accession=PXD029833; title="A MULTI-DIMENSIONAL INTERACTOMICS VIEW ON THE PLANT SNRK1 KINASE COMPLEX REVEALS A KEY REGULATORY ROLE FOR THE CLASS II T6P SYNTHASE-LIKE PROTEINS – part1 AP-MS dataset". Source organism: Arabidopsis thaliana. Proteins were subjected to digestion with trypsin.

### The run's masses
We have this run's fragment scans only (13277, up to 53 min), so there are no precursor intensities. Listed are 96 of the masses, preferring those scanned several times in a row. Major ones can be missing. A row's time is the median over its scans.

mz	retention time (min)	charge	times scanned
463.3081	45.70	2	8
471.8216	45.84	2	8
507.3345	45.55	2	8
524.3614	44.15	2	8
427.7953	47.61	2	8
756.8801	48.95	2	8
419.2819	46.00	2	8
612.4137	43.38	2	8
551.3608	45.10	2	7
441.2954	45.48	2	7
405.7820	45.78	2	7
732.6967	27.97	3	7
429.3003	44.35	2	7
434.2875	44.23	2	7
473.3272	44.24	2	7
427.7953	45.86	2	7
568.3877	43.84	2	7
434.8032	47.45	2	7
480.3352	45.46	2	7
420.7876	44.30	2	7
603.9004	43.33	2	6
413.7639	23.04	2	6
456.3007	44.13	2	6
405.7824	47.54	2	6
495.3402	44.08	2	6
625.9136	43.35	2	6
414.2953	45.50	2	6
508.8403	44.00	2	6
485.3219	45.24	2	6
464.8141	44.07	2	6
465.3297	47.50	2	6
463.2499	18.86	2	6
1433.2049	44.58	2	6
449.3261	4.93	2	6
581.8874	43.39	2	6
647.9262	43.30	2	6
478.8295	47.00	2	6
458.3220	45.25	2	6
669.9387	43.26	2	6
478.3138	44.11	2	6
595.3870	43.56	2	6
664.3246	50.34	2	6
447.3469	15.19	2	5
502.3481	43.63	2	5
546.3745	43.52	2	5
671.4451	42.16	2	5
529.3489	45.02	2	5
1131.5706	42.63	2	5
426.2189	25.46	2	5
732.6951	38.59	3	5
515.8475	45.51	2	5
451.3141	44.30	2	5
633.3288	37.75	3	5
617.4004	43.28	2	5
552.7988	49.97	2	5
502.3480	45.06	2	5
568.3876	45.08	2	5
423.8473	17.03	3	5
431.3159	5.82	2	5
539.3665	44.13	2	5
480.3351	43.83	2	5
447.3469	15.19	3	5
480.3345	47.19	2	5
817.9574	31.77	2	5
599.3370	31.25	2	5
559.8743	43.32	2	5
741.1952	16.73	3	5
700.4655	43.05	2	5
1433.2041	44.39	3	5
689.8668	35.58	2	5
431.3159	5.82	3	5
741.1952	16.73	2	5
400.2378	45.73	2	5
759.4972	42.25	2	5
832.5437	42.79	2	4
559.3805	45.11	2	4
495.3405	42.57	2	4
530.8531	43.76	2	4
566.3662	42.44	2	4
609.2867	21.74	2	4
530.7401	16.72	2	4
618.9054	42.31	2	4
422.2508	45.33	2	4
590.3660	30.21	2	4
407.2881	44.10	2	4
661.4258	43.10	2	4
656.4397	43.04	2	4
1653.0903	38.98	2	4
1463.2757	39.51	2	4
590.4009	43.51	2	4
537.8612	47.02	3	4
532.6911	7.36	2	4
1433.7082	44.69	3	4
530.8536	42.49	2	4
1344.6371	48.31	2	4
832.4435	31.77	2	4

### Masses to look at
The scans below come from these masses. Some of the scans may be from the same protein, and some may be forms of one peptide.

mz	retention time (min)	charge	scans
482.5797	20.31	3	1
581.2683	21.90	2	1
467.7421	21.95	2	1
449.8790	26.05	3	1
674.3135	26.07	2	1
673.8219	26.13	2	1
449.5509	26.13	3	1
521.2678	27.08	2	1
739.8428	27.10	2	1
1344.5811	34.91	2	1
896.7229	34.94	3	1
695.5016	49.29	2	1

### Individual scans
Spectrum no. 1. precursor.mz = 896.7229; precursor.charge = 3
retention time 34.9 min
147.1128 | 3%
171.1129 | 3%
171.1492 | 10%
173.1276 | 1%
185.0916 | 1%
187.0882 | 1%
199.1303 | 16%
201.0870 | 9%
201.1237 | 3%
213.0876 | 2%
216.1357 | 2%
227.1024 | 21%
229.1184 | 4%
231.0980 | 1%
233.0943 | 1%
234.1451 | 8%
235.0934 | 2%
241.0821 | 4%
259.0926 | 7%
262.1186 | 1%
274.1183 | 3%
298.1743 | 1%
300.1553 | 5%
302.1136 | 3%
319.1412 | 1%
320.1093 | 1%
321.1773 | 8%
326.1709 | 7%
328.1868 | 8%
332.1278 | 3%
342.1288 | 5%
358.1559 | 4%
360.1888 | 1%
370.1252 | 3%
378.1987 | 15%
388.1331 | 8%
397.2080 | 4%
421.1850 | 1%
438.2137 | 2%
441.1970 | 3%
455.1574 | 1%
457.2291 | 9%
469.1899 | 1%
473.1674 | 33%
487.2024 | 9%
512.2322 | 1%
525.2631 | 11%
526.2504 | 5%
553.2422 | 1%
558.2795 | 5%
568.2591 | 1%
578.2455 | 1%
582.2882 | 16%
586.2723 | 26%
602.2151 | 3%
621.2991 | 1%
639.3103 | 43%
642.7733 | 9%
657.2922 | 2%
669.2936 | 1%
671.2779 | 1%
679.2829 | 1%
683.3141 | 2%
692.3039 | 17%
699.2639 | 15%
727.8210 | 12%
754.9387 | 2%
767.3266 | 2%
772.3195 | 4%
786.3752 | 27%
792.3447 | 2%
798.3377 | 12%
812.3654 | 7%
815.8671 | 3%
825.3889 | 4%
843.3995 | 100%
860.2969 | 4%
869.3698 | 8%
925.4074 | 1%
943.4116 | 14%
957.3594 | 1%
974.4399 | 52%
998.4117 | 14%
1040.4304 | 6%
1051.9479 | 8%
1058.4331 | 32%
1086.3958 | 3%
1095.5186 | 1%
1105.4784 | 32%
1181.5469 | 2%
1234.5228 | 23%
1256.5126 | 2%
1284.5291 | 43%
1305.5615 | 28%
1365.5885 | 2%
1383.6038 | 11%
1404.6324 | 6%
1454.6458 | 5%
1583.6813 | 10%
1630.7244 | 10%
Sequences that fit: {"VVEEEPEMDPEVAEMMGFGGFGSSK": "secure"}
From: U1-type domain-containing protein (At3g05760, A0A384LKV1)
Fragment annotation:
147.1128  y1 +K
234.1451  y2 +S
321.1773  y3 +S
378.1987  y4 +G
525.2631  y5 +F
582.2882  y6 +G
639.3103  y7 +G
786.3752  y8 +F
843.3995  y9 +G
974.4399  y10 +M
1105.4784  y11 +M
553.2422  y11(2+)
1234.5228  y12 +E
1305.5615  y13 +A
1404.6324  y14 +V
1630.7244  y16 +PE
815.8671  y16(2+)
1051.9479  y20(2+)
328.1868  b3 +VVE
457.2291  b4 +E
586.2723  b5 +E
812.3654  b7 +PE
943.4116  b8 +M
1058.4331  b9 +D
1284.5291  b11 +PE
1383.6038  b12 +V
1454.6458  b13 +A
1583.6813  b14 +E
216.1357  y2-H2O
360.1888  y4-H2O
621.2991  y7-H2O
825.3889  y9-H2O
568.2591  b5-H2O
1040.4304  b9-H2O
1365.5885  b12-H2O
171.1492  a2
558.2795  a5
171.1129  internal VA
185.0916  internal DP-CO
201.0870  internal AE
201.1237  internal VE-CO
213.0876  internal DP
227.1024  internal EP
229.1184  internal VE
231.0980  internal EE-CO
241.0821  internal EE-H2O
259.0926  internal EE
262.1186  internal GFG
300.1553  internal EVA
319.1412  internal GFGG
320.1093  internal MMG
326.1709  internal PEV
332.1278  internal AEM
342.1288  internal DPE
370.1252  internal EEE-H2O
388.1331  internal EEE
397.2080  internal PEVA
441.1970  internal DPEV
473.1674  internal PEMD
487.2024  internal VEEE
526.2504  internal PEVAE
657.2922  internal PEVAEM
699.2639  internal PEMDPE

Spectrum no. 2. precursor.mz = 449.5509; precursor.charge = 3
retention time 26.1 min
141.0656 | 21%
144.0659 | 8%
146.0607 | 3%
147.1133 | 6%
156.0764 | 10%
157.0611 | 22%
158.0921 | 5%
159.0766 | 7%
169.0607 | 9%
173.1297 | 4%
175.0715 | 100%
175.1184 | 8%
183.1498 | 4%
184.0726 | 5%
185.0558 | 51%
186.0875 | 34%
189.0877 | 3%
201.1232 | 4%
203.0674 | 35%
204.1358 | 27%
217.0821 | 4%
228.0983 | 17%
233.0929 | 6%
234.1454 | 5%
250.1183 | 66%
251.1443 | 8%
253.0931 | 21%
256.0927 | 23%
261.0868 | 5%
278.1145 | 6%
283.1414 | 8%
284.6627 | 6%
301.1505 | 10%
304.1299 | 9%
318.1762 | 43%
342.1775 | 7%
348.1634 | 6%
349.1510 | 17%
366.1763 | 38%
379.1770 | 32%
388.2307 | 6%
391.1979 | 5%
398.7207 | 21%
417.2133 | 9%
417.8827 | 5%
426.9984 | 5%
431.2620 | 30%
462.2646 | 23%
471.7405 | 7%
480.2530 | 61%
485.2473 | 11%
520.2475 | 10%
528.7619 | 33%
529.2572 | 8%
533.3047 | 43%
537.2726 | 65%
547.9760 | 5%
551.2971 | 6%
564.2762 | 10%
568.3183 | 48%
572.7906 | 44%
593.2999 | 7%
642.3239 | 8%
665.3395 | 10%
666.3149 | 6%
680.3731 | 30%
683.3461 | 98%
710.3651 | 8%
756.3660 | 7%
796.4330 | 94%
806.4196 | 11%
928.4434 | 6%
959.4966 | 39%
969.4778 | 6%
Sequences that fit: {"DSANYLDHINGK": "secure"}
From: U1-type domain-containing protein (At3g05760, A0A384LKV1)
Fragment annotation:
147.1133  y1 +K
204.1358  y2 +G
318.1762  y3 +N
431.2620  y4 +I
568.3183  y5 +H
284.6627  y5(2+)
683.3461  y6 +D
342.1775  y6(2+)
796.4330  y7 +L
398.7207  y7(2+)
959.4966  y8 +Y
480.2530  y8(2+)
537.2726  y9(2+) +N
572.7906  y10(2+) +A
203.0674  b2 +DS
301.1505  y3-NH3
551.2971  y5-NH3
665.3395  y6-H2O
666.3149  y6-NH3
471.7405  y8-NH3(2+)
528.7619  y9-NH3(2+)
564.2762  y10-NH3(2+)
185.0558  b2-H2O
256.0927  b3-H2O
175.0715  a2
141.0656  internal SA-H2O
158.0921  internal AN-CO
159.0766  internal SA
186.0875  internal AN
250.1183  internal NY-CO
253.0931  internal DH
278.1145  internal NY
349.1510  internal ANY
366.1763  internal LDH
391.1979  internal NYL

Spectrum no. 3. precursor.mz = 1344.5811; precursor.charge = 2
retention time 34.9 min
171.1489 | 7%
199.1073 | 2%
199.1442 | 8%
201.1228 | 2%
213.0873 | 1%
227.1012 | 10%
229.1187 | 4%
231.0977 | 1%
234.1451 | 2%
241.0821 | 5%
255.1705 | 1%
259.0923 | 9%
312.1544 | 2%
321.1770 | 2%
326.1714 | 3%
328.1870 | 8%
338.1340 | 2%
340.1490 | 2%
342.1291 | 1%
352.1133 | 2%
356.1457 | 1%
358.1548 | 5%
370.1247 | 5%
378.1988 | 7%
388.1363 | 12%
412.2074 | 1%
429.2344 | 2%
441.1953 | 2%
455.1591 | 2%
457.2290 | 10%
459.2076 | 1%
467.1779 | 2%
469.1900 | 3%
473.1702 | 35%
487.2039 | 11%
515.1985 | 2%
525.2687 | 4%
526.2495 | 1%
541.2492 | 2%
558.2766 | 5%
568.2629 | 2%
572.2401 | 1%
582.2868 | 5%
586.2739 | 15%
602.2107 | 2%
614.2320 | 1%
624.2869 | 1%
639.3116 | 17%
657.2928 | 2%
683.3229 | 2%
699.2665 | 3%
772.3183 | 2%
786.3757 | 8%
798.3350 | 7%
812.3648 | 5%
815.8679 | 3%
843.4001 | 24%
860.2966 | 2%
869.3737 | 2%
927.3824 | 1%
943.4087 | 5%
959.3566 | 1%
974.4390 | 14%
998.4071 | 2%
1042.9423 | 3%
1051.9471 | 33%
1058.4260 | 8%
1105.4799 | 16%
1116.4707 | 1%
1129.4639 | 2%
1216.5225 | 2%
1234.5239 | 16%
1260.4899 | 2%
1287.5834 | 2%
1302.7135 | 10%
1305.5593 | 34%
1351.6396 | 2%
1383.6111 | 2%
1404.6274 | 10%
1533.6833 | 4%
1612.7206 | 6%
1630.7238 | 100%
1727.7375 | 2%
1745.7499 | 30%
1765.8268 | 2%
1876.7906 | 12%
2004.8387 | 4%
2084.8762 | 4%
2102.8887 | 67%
The same neutral mass as scan 1, in a different charge state and at about the same time. Recurring here: that scan's y10, y11, y12, y13, y14, y16, y16(2+) and y20(2+).
Sequences that fit: {"VVEEEPEMDPEVAEMMGFGGFGSSK": "secure"}
From: U1-type domain-containing protein (At3g05760, A0A384LKV1)
Fragment annotation:
234.1451  y2 +SK
321.1770  y3 +S
378.1988  y4 +G
525.2687  y5 +F
582.2868  y6 +G
639.3116  y7 +G
786.3757  y8 +F
843.4001  y9 +G
974.4390  y10 +M
1105.4799  y11 +M
1234.5239  y12 +E
1305.5593  y13 +A
1404.6274  y14 +V
1533.6833  y15 +E
1630.7238  y16 +P
815.8679  y16(2+)
1745.7499  y17 +D
1876.7906  y18 +M
2102.8887  y20 +PE
1051.9471  y20(2+)
1116.4707  y21(2+) +E
199.1442  b2 +VV
328.1870  b3 +E
457.2290  b4 +E
586.2739  b5 +E
683.3229  b6 +P
812.3648  b7 +E
943.4087  b8 +M
1058.4260  b9 +D
1383.6111  b12 +PEV
1216.5225  y12-H2O
1612.7206  y16-H2O
1727.7375  y17-H2O
2084.8762  y20-H2O
1042.9423  y20-H2O(2+)
568.2629  b5-H2O
171.1489  a2
429.2344  a4
558.2766  a5
199.1073  internal EP-CO
201.1228  internal VE-CO
213.0873  internal DP
227.1012  internal EP
229.1187  internal VE
231.0977  internal EE-CO
241.0821  internal EE-H2O
259.0923  internal EE
326.1714  internal PEV
338.1340  internal EEP-H2O
342.1291  internal DPE
356.1457  internal EEP
370.1247  internal EEE-H2O
388.1363  internal EEE
441.1953  internal DPEV
467.1779  internal MMGF
473.1702  internal PEMD
487.2039  internal VEEE
526.2495  internal PEVAE
657.2928  internal PEVAEM
699.2665  internal PEMDPE

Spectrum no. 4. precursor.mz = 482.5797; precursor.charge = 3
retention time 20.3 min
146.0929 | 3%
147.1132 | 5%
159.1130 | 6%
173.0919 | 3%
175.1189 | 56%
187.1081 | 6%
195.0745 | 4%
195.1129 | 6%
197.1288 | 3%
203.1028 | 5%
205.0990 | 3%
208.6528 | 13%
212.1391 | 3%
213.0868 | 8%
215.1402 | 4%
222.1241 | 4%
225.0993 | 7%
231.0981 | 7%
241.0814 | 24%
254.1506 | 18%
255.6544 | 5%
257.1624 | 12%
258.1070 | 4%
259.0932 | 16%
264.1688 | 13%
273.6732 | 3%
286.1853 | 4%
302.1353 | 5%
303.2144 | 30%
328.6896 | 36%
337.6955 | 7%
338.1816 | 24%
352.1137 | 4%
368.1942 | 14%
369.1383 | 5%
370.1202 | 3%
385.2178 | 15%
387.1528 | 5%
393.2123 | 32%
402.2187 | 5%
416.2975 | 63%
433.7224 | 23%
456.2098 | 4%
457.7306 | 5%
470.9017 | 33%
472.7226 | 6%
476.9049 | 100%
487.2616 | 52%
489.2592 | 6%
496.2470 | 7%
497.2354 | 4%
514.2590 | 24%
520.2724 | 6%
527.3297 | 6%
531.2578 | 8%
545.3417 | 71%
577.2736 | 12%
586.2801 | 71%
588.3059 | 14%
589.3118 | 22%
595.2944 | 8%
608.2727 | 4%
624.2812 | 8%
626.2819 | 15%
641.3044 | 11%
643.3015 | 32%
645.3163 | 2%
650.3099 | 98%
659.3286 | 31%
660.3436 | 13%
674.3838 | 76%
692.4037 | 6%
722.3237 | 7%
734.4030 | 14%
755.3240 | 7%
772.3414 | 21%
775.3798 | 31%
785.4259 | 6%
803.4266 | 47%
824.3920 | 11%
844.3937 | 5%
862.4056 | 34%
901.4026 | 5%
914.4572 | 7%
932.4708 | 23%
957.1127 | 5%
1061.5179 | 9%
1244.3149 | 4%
Sequences that fit: {"KQQEEEEELKR": "secure"}
From: U1-type domain-containing protein (At3g05760, A0A384LKV1)
Fragment annotation:
175.1189  y1 +R
303.2144  y2 +K
416.2975  y3 +L
208.6528  y3(2+)
545.3417  y4 +E
674.3838  y5 +E
337.6955  y5(2+)
803.4266  y6 +E
402.2187  y6(2+)
932.4708  y7 +E
1061.5179  y8 +E
531.2578  y8(2+)
595.2944  y9(2+) +Q
659.3286  y10(2+) +Q
257.1624  b2 +KQ
385.2178  b3 +Q
514.2590  b4 +E
643.3015  b5 +E
772.3414  b6 +E
901.4026  b7 +E
286.1853  y2-NH3
527.3297  y4-H2O
264.1688  y4-H2O(2+)
328.6896  y5-H2O(2+)
785.4259  y6-H2O
393.2123  y6-H2O(2+)
914.4572  y7-H2O
457.7306  y7-H2O(2+)
586.2801  y9-H2O(2+)
650.3099  y10-H2O(2+)
368.1942  b3-NH3
496.2470  b4-H2O
497.2354  b4-NH3
626.2819  b5-NH3
755.3240  b6-NH3
476.9049  precursor-NH3(3+)
231.0981  internal EE-CO
241.0814  internal EE-H2O
258.1070  internal QE
259.0932  internal EE
369.1383  internal QEE-H2O
387.1528  internal QEE

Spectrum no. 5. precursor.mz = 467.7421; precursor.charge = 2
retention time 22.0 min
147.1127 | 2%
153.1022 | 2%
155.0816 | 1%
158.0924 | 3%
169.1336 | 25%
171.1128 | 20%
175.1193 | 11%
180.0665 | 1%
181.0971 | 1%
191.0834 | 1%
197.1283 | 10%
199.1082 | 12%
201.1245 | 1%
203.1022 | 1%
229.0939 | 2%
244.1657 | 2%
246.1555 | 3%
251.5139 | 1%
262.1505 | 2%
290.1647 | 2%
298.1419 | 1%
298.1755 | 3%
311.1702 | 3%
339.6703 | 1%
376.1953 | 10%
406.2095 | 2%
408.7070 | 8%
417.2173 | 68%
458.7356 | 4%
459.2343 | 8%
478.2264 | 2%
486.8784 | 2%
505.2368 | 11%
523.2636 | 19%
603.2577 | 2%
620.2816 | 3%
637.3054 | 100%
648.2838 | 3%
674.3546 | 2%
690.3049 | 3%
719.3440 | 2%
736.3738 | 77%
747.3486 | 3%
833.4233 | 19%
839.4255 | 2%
Sequences that fit: {"TPVNNYAR": "secure"}
From: Protein SPIRAL1 (SPR1, Q9SJW3)
Fragment annotation:
175.1193  y1 +R
246.1555  y2 +A
523.2636  y4 +NY
637.3054  y5 +N
736.3738  y6 +V
833.4233  y7 +P
417.2173  y7(2+)
199.1082  b2 +TP
298.1755  b3 +V
158.0924  y1-NH3
620.2816  y5-NH3
719.3440  y6-NH3
408.7070  y7-NH3(2+)
181.0971  b2-H2O
171.1128  a2
458.7356  precursor-H2O(2+)
459.2343  precursor-NH3(2+)
169.1336  internal PV-CO
197.1283  internal PV
229.0939  internal NN
311.1702  internal PVN

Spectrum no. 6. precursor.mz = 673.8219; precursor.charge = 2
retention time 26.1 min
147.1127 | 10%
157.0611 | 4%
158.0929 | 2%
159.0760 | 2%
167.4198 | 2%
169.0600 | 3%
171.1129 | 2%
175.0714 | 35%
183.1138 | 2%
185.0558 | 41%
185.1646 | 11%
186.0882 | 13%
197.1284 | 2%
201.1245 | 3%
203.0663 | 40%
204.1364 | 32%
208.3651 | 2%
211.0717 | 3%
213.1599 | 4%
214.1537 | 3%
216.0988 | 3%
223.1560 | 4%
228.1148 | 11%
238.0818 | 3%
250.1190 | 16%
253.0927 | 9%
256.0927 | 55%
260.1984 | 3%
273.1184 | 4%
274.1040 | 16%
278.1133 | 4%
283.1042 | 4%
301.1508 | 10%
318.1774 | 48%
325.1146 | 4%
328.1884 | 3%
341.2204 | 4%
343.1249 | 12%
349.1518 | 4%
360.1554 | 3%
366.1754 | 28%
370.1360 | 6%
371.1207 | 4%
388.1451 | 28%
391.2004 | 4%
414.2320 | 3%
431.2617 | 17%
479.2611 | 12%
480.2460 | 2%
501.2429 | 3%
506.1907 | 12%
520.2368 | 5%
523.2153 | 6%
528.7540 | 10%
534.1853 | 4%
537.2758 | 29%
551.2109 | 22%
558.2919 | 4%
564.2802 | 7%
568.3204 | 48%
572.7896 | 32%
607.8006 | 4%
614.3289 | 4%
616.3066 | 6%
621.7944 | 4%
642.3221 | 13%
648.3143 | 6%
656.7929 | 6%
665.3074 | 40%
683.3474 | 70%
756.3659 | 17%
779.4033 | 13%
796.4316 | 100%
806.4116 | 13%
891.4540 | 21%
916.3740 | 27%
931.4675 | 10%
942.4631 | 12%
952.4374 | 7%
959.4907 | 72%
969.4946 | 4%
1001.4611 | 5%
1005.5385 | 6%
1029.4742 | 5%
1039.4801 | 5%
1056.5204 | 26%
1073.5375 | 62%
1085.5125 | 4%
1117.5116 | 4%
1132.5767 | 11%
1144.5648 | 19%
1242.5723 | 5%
Same neutral mass as scan 2, in a different charge state and at about the same time. Shared peaks include scan 2's y4, y5, y6, y7, y8, y8(2+), y9(2+) and y10(2+).
Sequences that fit: {"DSANYLDHINGK": "secure"}
From: U1-type domain-containing protein (At3g05760, A0A384LKV1)
Fragment annotation:
147.1127  y1 +K
204.1364  y2 +G
318.1774  y3 +N
431.2617  y4 +I
568.3204  y5 +H
683.3474  y6 +D
796.4316  y7 +L
959.4907  y8 +Y
480.2460  y8(2+)
1073.5375  y9 +N
537.2758  y9(2+)
1144.5648  y10 +A
572.7896  y10(2+)
616.3066  y11(2+) +S
203.0663  b2 +DS
274.1040  b3 +A
388.1451  b4 +N
551.2109  b5 +Y
916.3740  b8 +LDH
1029.4742  b9 +I
301.1508  y3-NH3
414.2320  y4-NH3
779.4033  y7-NH3
942.4631  y8-NH3
1056.5204  y9-NH3
528.7540  y9-NH3(2+)
564.2802  y10-NH3(2+)
607.8006  y11-NH3(2+)
185.0558  b2-H2O
256.0927  b3-H2O
370.1360  b4-H2O
371.1207  b4-NH3
534.1853  b5-NH3
175.0714  a2
523.2153  a5
665.3074  precursor-NH3(2+)
158.0929  internal AN-CO
159.0760  internal SA
186.0882  internal AN
250.1190  internal NY-CO
253.0927  internal DH
273.1184  internal SAN
278.1133  internal NY
349.1518  internal ANY
366.1754  internal LDH
391.2004  internal NYL
479.2611  internal LDHI

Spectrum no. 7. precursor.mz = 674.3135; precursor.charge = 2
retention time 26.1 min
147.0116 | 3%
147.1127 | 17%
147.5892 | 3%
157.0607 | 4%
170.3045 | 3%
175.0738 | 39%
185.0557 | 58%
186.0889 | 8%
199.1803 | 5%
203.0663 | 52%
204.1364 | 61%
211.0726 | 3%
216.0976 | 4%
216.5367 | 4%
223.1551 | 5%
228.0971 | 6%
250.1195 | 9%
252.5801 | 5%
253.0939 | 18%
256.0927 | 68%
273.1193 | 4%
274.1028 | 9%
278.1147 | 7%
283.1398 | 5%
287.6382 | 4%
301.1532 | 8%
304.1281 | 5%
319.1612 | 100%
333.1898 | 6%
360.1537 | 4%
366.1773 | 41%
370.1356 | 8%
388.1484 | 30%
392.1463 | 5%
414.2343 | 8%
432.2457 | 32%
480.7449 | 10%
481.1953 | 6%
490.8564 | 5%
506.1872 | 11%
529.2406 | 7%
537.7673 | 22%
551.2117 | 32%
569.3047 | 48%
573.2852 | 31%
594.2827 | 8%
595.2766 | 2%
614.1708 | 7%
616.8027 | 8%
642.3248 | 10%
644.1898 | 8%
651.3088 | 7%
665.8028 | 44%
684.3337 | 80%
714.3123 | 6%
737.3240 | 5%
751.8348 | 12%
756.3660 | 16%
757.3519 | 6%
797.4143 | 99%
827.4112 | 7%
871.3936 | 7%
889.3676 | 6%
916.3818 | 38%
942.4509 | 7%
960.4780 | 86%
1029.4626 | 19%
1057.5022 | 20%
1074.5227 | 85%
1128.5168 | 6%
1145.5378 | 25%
Relative to scan 2, the neutral mass is about 0.98 Da heavier. Recurring here: that scan's b2, y1 and y2. Shifted by that mass: that scan's y3 to 319.1612, y4 to 432.2457, y5 to 569.3047, y6 to 684.3337, y7 to 797.4143.
Sequences that fit: {"DSANYLDHIN(+0.98)GK": "secure"}
From: U1-type domain-containing protein (At3g05760, A0A384LKV1)
Fragment annotation:
147.1127  y1 +K
204.1364  y2 +G
319.1612  y3 +N(+0.98)
432.2457  y4 +I
569.3047  y5 +H
684.3337  y6 +D
797.4143  y7 +L
960.4780  y8 +Y
480.7449  y8(2+)
1074.5227  y9 +N
537.7673  y9(2+)
573.2852  y10(2+) +A
616.8027  y11(2+) +S
203.0663  b2 +DS
274.1028  b3 +A
388.1484  b4 +N
551.2117  b5 +Y
916.3818  b8 +LDH
1029.4626  b9 +I
301.1532  y3-H2O
414.2343  y4-H2O
1057.5022  y9-NH3
1128.5168  y10-NH3
185.0557  b2-H2O
256.0927  b3-H2O
370.1356  b4-H2O
175.0738  a2
360.1537  a4
665.8028  precursor-NH3(2+)
186.0889  internal AN
250.1195  internal NY-CO
253.0939  internal DH
273.1193  internal SAN
278.1147  internal NY
366.1773  internal LDH
529.2406  internal YLDH

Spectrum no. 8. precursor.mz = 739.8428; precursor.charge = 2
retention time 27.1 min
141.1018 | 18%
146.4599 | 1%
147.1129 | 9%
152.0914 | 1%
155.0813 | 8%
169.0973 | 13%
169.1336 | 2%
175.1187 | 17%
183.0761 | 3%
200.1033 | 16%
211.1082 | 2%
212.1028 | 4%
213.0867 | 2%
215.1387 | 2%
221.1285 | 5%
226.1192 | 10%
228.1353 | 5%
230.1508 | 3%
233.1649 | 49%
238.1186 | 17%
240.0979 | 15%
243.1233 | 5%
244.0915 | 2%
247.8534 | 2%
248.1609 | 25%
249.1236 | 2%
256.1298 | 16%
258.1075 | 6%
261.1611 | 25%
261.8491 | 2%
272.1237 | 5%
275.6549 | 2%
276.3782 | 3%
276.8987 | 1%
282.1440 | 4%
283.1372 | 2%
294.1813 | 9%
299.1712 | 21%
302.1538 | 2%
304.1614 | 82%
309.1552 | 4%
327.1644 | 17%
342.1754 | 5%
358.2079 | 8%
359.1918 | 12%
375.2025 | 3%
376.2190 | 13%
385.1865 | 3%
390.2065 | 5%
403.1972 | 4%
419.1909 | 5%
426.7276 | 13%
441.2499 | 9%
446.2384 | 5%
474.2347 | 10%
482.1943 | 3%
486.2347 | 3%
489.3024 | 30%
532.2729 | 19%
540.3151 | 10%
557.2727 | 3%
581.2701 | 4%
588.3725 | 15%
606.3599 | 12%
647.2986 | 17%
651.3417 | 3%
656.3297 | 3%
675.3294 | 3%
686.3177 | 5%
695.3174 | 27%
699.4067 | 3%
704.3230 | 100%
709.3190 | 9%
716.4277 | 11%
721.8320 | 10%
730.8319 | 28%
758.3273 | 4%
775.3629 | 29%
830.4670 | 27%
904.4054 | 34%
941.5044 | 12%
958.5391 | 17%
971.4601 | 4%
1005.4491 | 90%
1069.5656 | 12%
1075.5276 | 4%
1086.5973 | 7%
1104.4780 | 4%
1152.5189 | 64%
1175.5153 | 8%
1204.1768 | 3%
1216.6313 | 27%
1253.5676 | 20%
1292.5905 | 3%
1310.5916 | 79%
Sequences that fit: {"APGTFTEQDLDER": "secure"}
From: U1-type domain-containing protein (At3g05760, A0A384LKV1)
Fragment annotation:
175.1187  y1 +R
304.1614  y2 +E
419.1909  y3 +D
532.2729  y4 +L
647.2986  y5 +D
775.3629  y6 +Q
904.4054  y7 +E
1005.4491  y8 +T
1152.5189  y9 +F
1253.5676  y10 +T
1310.5916  y11 +G
169.0973  b2 +AP
226.1192  b3 +G
327.1644  b4 +T
474.2347  b5 +F
704.3230  b7 +TE
1175.5153  b11
758.3273  y6-NH3
1292.5905  y11-H2O
695.3174  y12-H2O(2+)
309.1552  b4-H2O
557.2727  b6-H2O
686.3177  b7-H2O
141.1018  a2
299.1712  a4
446.2384  a5
730.8319  precursor-H2O(2+)
155.0813  internal PG
221.1285  internal TF-CO
238.1186  internal PGT-H2O
240.0979  internal EQ-H2O
244.0915  internal QD
249.1236  internal TF
256.1298  internal PGT
258.1075  internal EQ
403.1972  internal PGTF
Further peaks fit a co-eluting peptide: FLEQQNQVLQTK (2+), giving y1 147.1129, y2 248.1609, b2 261.1611, y3 376.2190, y4 489.3024, y5 588.3725, y6 716.4277, y9 1086.5973

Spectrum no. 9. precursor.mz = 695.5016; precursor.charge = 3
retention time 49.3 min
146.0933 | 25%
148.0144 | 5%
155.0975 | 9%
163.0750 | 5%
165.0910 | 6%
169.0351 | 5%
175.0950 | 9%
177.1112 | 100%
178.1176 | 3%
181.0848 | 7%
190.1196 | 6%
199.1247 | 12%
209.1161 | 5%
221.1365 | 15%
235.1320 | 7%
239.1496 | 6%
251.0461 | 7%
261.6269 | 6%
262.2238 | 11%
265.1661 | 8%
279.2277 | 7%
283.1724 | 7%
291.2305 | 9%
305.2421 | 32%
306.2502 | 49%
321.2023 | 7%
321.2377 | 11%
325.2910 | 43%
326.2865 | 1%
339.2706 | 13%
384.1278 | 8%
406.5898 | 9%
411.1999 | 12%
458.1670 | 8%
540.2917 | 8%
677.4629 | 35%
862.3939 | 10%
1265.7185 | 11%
Sequences that fit: not identified

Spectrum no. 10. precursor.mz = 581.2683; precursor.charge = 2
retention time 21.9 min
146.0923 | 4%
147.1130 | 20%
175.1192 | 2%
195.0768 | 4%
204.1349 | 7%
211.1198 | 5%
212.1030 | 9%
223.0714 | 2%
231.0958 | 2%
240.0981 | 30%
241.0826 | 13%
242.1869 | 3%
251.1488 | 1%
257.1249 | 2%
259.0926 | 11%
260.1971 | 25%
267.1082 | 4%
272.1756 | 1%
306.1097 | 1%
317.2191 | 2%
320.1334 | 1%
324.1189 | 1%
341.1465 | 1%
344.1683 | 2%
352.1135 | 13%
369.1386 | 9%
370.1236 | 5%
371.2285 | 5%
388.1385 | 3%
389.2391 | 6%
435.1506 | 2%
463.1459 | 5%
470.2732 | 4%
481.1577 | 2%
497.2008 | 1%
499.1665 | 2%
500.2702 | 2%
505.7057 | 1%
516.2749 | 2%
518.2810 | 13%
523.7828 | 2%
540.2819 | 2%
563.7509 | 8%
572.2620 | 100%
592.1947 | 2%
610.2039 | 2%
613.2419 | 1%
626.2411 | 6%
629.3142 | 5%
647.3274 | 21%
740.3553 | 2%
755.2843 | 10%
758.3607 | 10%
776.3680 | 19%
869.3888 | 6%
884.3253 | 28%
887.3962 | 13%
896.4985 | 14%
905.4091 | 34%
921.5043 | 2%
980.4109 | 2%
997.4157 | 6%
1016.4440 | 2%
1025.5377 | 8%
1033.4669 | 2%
Sequences that fit: {"QQEEEEELK": "secure"}
From: U1-type domain-containing protein (At3g05760, A0A384LKV1)
Fragment annotation:
147.1130  y1 +K
260.1971  y2 +L
389.2391  y3 +E
518.2810  y4 +E
647.3274  y5 +E
776.3680  y6 +E
905.4091  y7 +E
1033.4669  y8 +Q
257.1249  b2 +QQ
242.1869  y2-H2O
371.2285  y3-H2O
500.2702  y4-H2O
629.3142  y5-H2O
758.3607  y6-H2O
887.3962  y7-H2O
1016.4440  y8-NH3
240.0981  b2-NH3
369.1386  b3-NH3
497.2008  b4-H2O
626.2411  b5-H2O
755.2843  b6-H2O
884.3253  b7-H2O
997.4157  b8-H2O
572.2620  precursor-H2O(2+)
231.0958  internal EE-CO
241.0826  internal EE-H2O
259.0926  internal EE
370.1236  internal EEE-H2O
388.1385  internal EEE

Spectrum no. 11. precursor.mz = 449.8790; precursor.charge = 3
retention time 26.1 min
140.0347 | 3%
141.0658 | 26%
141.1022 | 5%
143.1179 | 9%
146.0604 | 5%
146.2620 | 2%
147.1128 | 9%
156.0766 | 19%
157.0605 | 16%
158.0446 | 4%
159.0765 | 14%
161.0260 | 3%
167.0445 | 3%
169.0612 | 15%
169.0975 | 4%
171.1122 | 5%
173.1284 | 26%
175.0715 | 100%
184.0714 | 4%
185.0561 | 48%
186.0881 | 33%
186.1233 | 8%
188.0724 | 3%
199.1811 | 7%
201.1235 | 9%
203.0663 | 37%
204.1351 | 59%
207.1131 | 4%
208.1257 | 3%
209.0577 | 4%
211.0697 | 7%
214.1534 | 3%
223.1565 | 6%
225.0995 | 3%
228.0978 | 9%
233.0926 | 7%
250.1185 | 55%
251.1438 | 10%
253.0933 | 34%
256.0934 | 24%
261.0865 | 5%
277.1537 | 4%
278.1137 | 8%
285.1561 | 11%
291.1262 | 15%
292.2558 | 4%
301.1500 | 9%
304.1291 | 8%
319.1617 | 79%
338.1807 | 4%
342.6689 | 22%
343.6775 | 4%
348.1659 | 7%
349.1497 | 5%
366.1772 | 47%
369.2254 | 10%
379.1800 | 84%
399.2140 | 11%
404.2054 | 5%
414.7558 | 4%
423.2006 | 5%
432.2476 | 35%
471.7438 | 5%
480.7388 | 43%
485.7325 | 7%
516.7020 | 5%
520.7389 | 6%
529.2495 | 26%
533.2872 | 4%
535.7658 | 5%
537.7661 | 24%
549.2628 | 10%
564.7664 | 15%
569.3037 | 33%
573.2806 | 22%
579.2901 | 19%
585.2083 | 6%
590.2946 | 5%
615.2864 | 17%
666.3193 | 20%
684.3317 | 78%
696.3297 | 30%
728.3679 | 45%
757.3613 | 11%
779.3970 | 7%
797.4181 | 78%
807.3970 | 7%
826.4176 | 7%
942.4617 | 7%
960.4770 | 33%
The same neutral mass as scan 7, at another charge and at about the same time. Shared peaks include that scan's y4, y5, y6, y7, y8, y8(2+), y9(2+) and y10(2+).
Sequences that fit: {"DSANYLDHIN(+0.98)GK": "secure"}
From: U1-type domain-containing protein (At3g05760, A0A384LKV1)
Fragment annotation:
147.1128  y1 +K
204.1351  y2 +G
319.1617  y3 +N(+0.98)
432.2476  y4 +I
569.3037  y5 +H
285.1561  y5(2+)
684.3317  y6 +D
342.6689  y6(2+)
797.4181  y7 +L
399.2140  y7(2+)
960.4770  y8 +Y
480.7388  y8(2+)
537.7661  y9(2+) +N
573.2806  y10(2+) +A
203.0663  b2 +DS
186.1233  y2-H2O
301.1500  y3-H2O
666.3193  y6-H2O
779.3970  y7-H2O
942.4617  y8-H2O
471.7438  y8-H2O(2+)
529.2495  y9-NH3(2+)
564.7664  y10-NH3(2+)
185.0561  b2-H2O
256.0934  b3-H2O
175.0715  a2
141.0658  internal SA-H2O
159.0765  internal SA
186.0881  internal AN
225.0995  internal DH-CO
250.1185  internal NY-CO
253.0933  internal DH
277.1537  internal YL
278.1137  internal NY
349.1497  internal ANY
366.1772  internal LDH
423.2006  internal HIN(+0.98)G

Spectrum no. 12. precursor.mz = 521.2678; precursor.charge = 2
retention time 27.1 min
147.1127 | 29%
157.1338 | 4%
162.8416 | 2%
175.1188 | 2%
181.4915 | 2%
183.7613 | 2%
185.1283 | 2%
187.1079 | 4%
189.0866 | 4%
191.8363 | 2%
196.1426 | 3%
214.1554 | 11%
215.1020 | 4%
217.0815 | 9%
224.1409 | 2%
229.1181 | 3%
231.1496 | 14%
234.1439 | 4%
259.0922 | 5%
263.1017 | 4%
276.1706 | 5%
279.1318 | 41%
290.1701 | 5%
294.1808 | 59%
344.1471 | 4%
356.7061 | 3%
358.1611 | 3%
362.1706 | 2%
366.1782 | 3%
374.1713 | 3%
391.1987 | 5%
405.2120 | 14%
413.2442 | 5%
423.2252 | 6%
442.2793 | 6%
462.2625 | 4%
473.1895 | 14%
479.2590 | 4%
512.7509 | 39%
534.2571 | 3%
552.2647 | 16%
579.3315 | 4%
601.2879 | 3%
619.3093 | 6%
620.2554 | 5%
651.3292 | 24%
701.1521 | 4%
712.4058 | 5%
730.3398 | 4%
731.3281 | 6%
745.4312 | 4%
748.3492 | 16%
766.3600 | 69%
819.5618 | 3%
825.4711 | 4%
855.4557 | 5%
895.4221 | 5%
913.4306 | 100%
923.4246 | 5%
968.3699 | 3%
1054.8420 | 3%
Sequences that fit: {"KFDVEEFK": "secure"}
From: U1-type domain-containing protein (At3g05760, A0A384LKV1)
Fragment annotation:
147.1127  y1 +K
294.1808  y2 +F
423.2252  y3 +E
552.2647  y4 +E
651.3292  y5 +V
766.3600  y6 +D
913.4306  y7 +F
276.1706  b2 +KF
391.1987  b3 +D
619.3093  b5 +VE
748.3492  b6 +E
895.4221  b7 +F
405.2120  y3-H2O
534.2571  y4-H2O
374.1713  b3-NH3
730.3398  b6-H2O
731.3281  b6-NH3
512.7509  precursor-NH3(2+)
187.1079  internal DV-CO
215.1020  internal DV
229.1181  internal VE
259.0922  internal EE
263.1017  internal FD
344.1471  internal DVE
358.1611  internal VEE
362.1706  internal FDV
473.1895  internal DVEE

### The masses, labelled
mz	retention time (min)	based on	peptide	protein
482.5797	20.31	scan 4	KQQEEEEELKR	U1-type domain-containing protein (A0A384LKV1)
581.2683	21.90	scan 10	QQEEEEELK	U1-type domain-containing protein (A0A384LKV1)
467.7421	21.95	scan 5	TPVNNYAR	SPR1
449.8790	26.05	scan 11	DSANYLDHIN(+0.98)GK	U1-type domain-containing protein (A0A384LKV1)
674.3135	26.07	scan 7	DSANYLDHIN(+0.98)GK	U1-type domain-containing protein (A0A384LKV1)
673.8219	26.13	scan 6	DSANYLDHINGK	U1-type domain-containing protein (A0A384LKV1)
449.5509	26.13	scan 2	DSANYLDHINGK	U1-type domain-containing protein (A0A384LKV1)
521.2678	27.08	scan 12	KFDVEEFK	U1-type domain-containing protein (A0A384LKV1)
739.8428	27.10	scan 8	APGTFTEQDLDER	U1-type domain-containing protein (A0A384LKV1)
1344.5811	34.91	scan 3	VVEEEPEMDPEVAEMMGFGGFGSSK	U1-type domain-containing protein (A0A384LKV1)
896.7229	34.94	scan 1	VVEEEPEMDPEVAEMMGFGGFGSSK	U1-type domain-containing protein (A0A384LKV1)
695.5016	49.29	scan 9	unlabelled	-

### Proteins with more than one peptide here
- Scans 1, 2, 3, 4, 6, 7, 8, 10, 11 and 12: 6 peptides of U1-type domain-containing protein (At3g05760, A0A384LKV1). These scans cover residues 17-24, 94-105, 137-149, 152-162 and 176-200 of its 202 residues.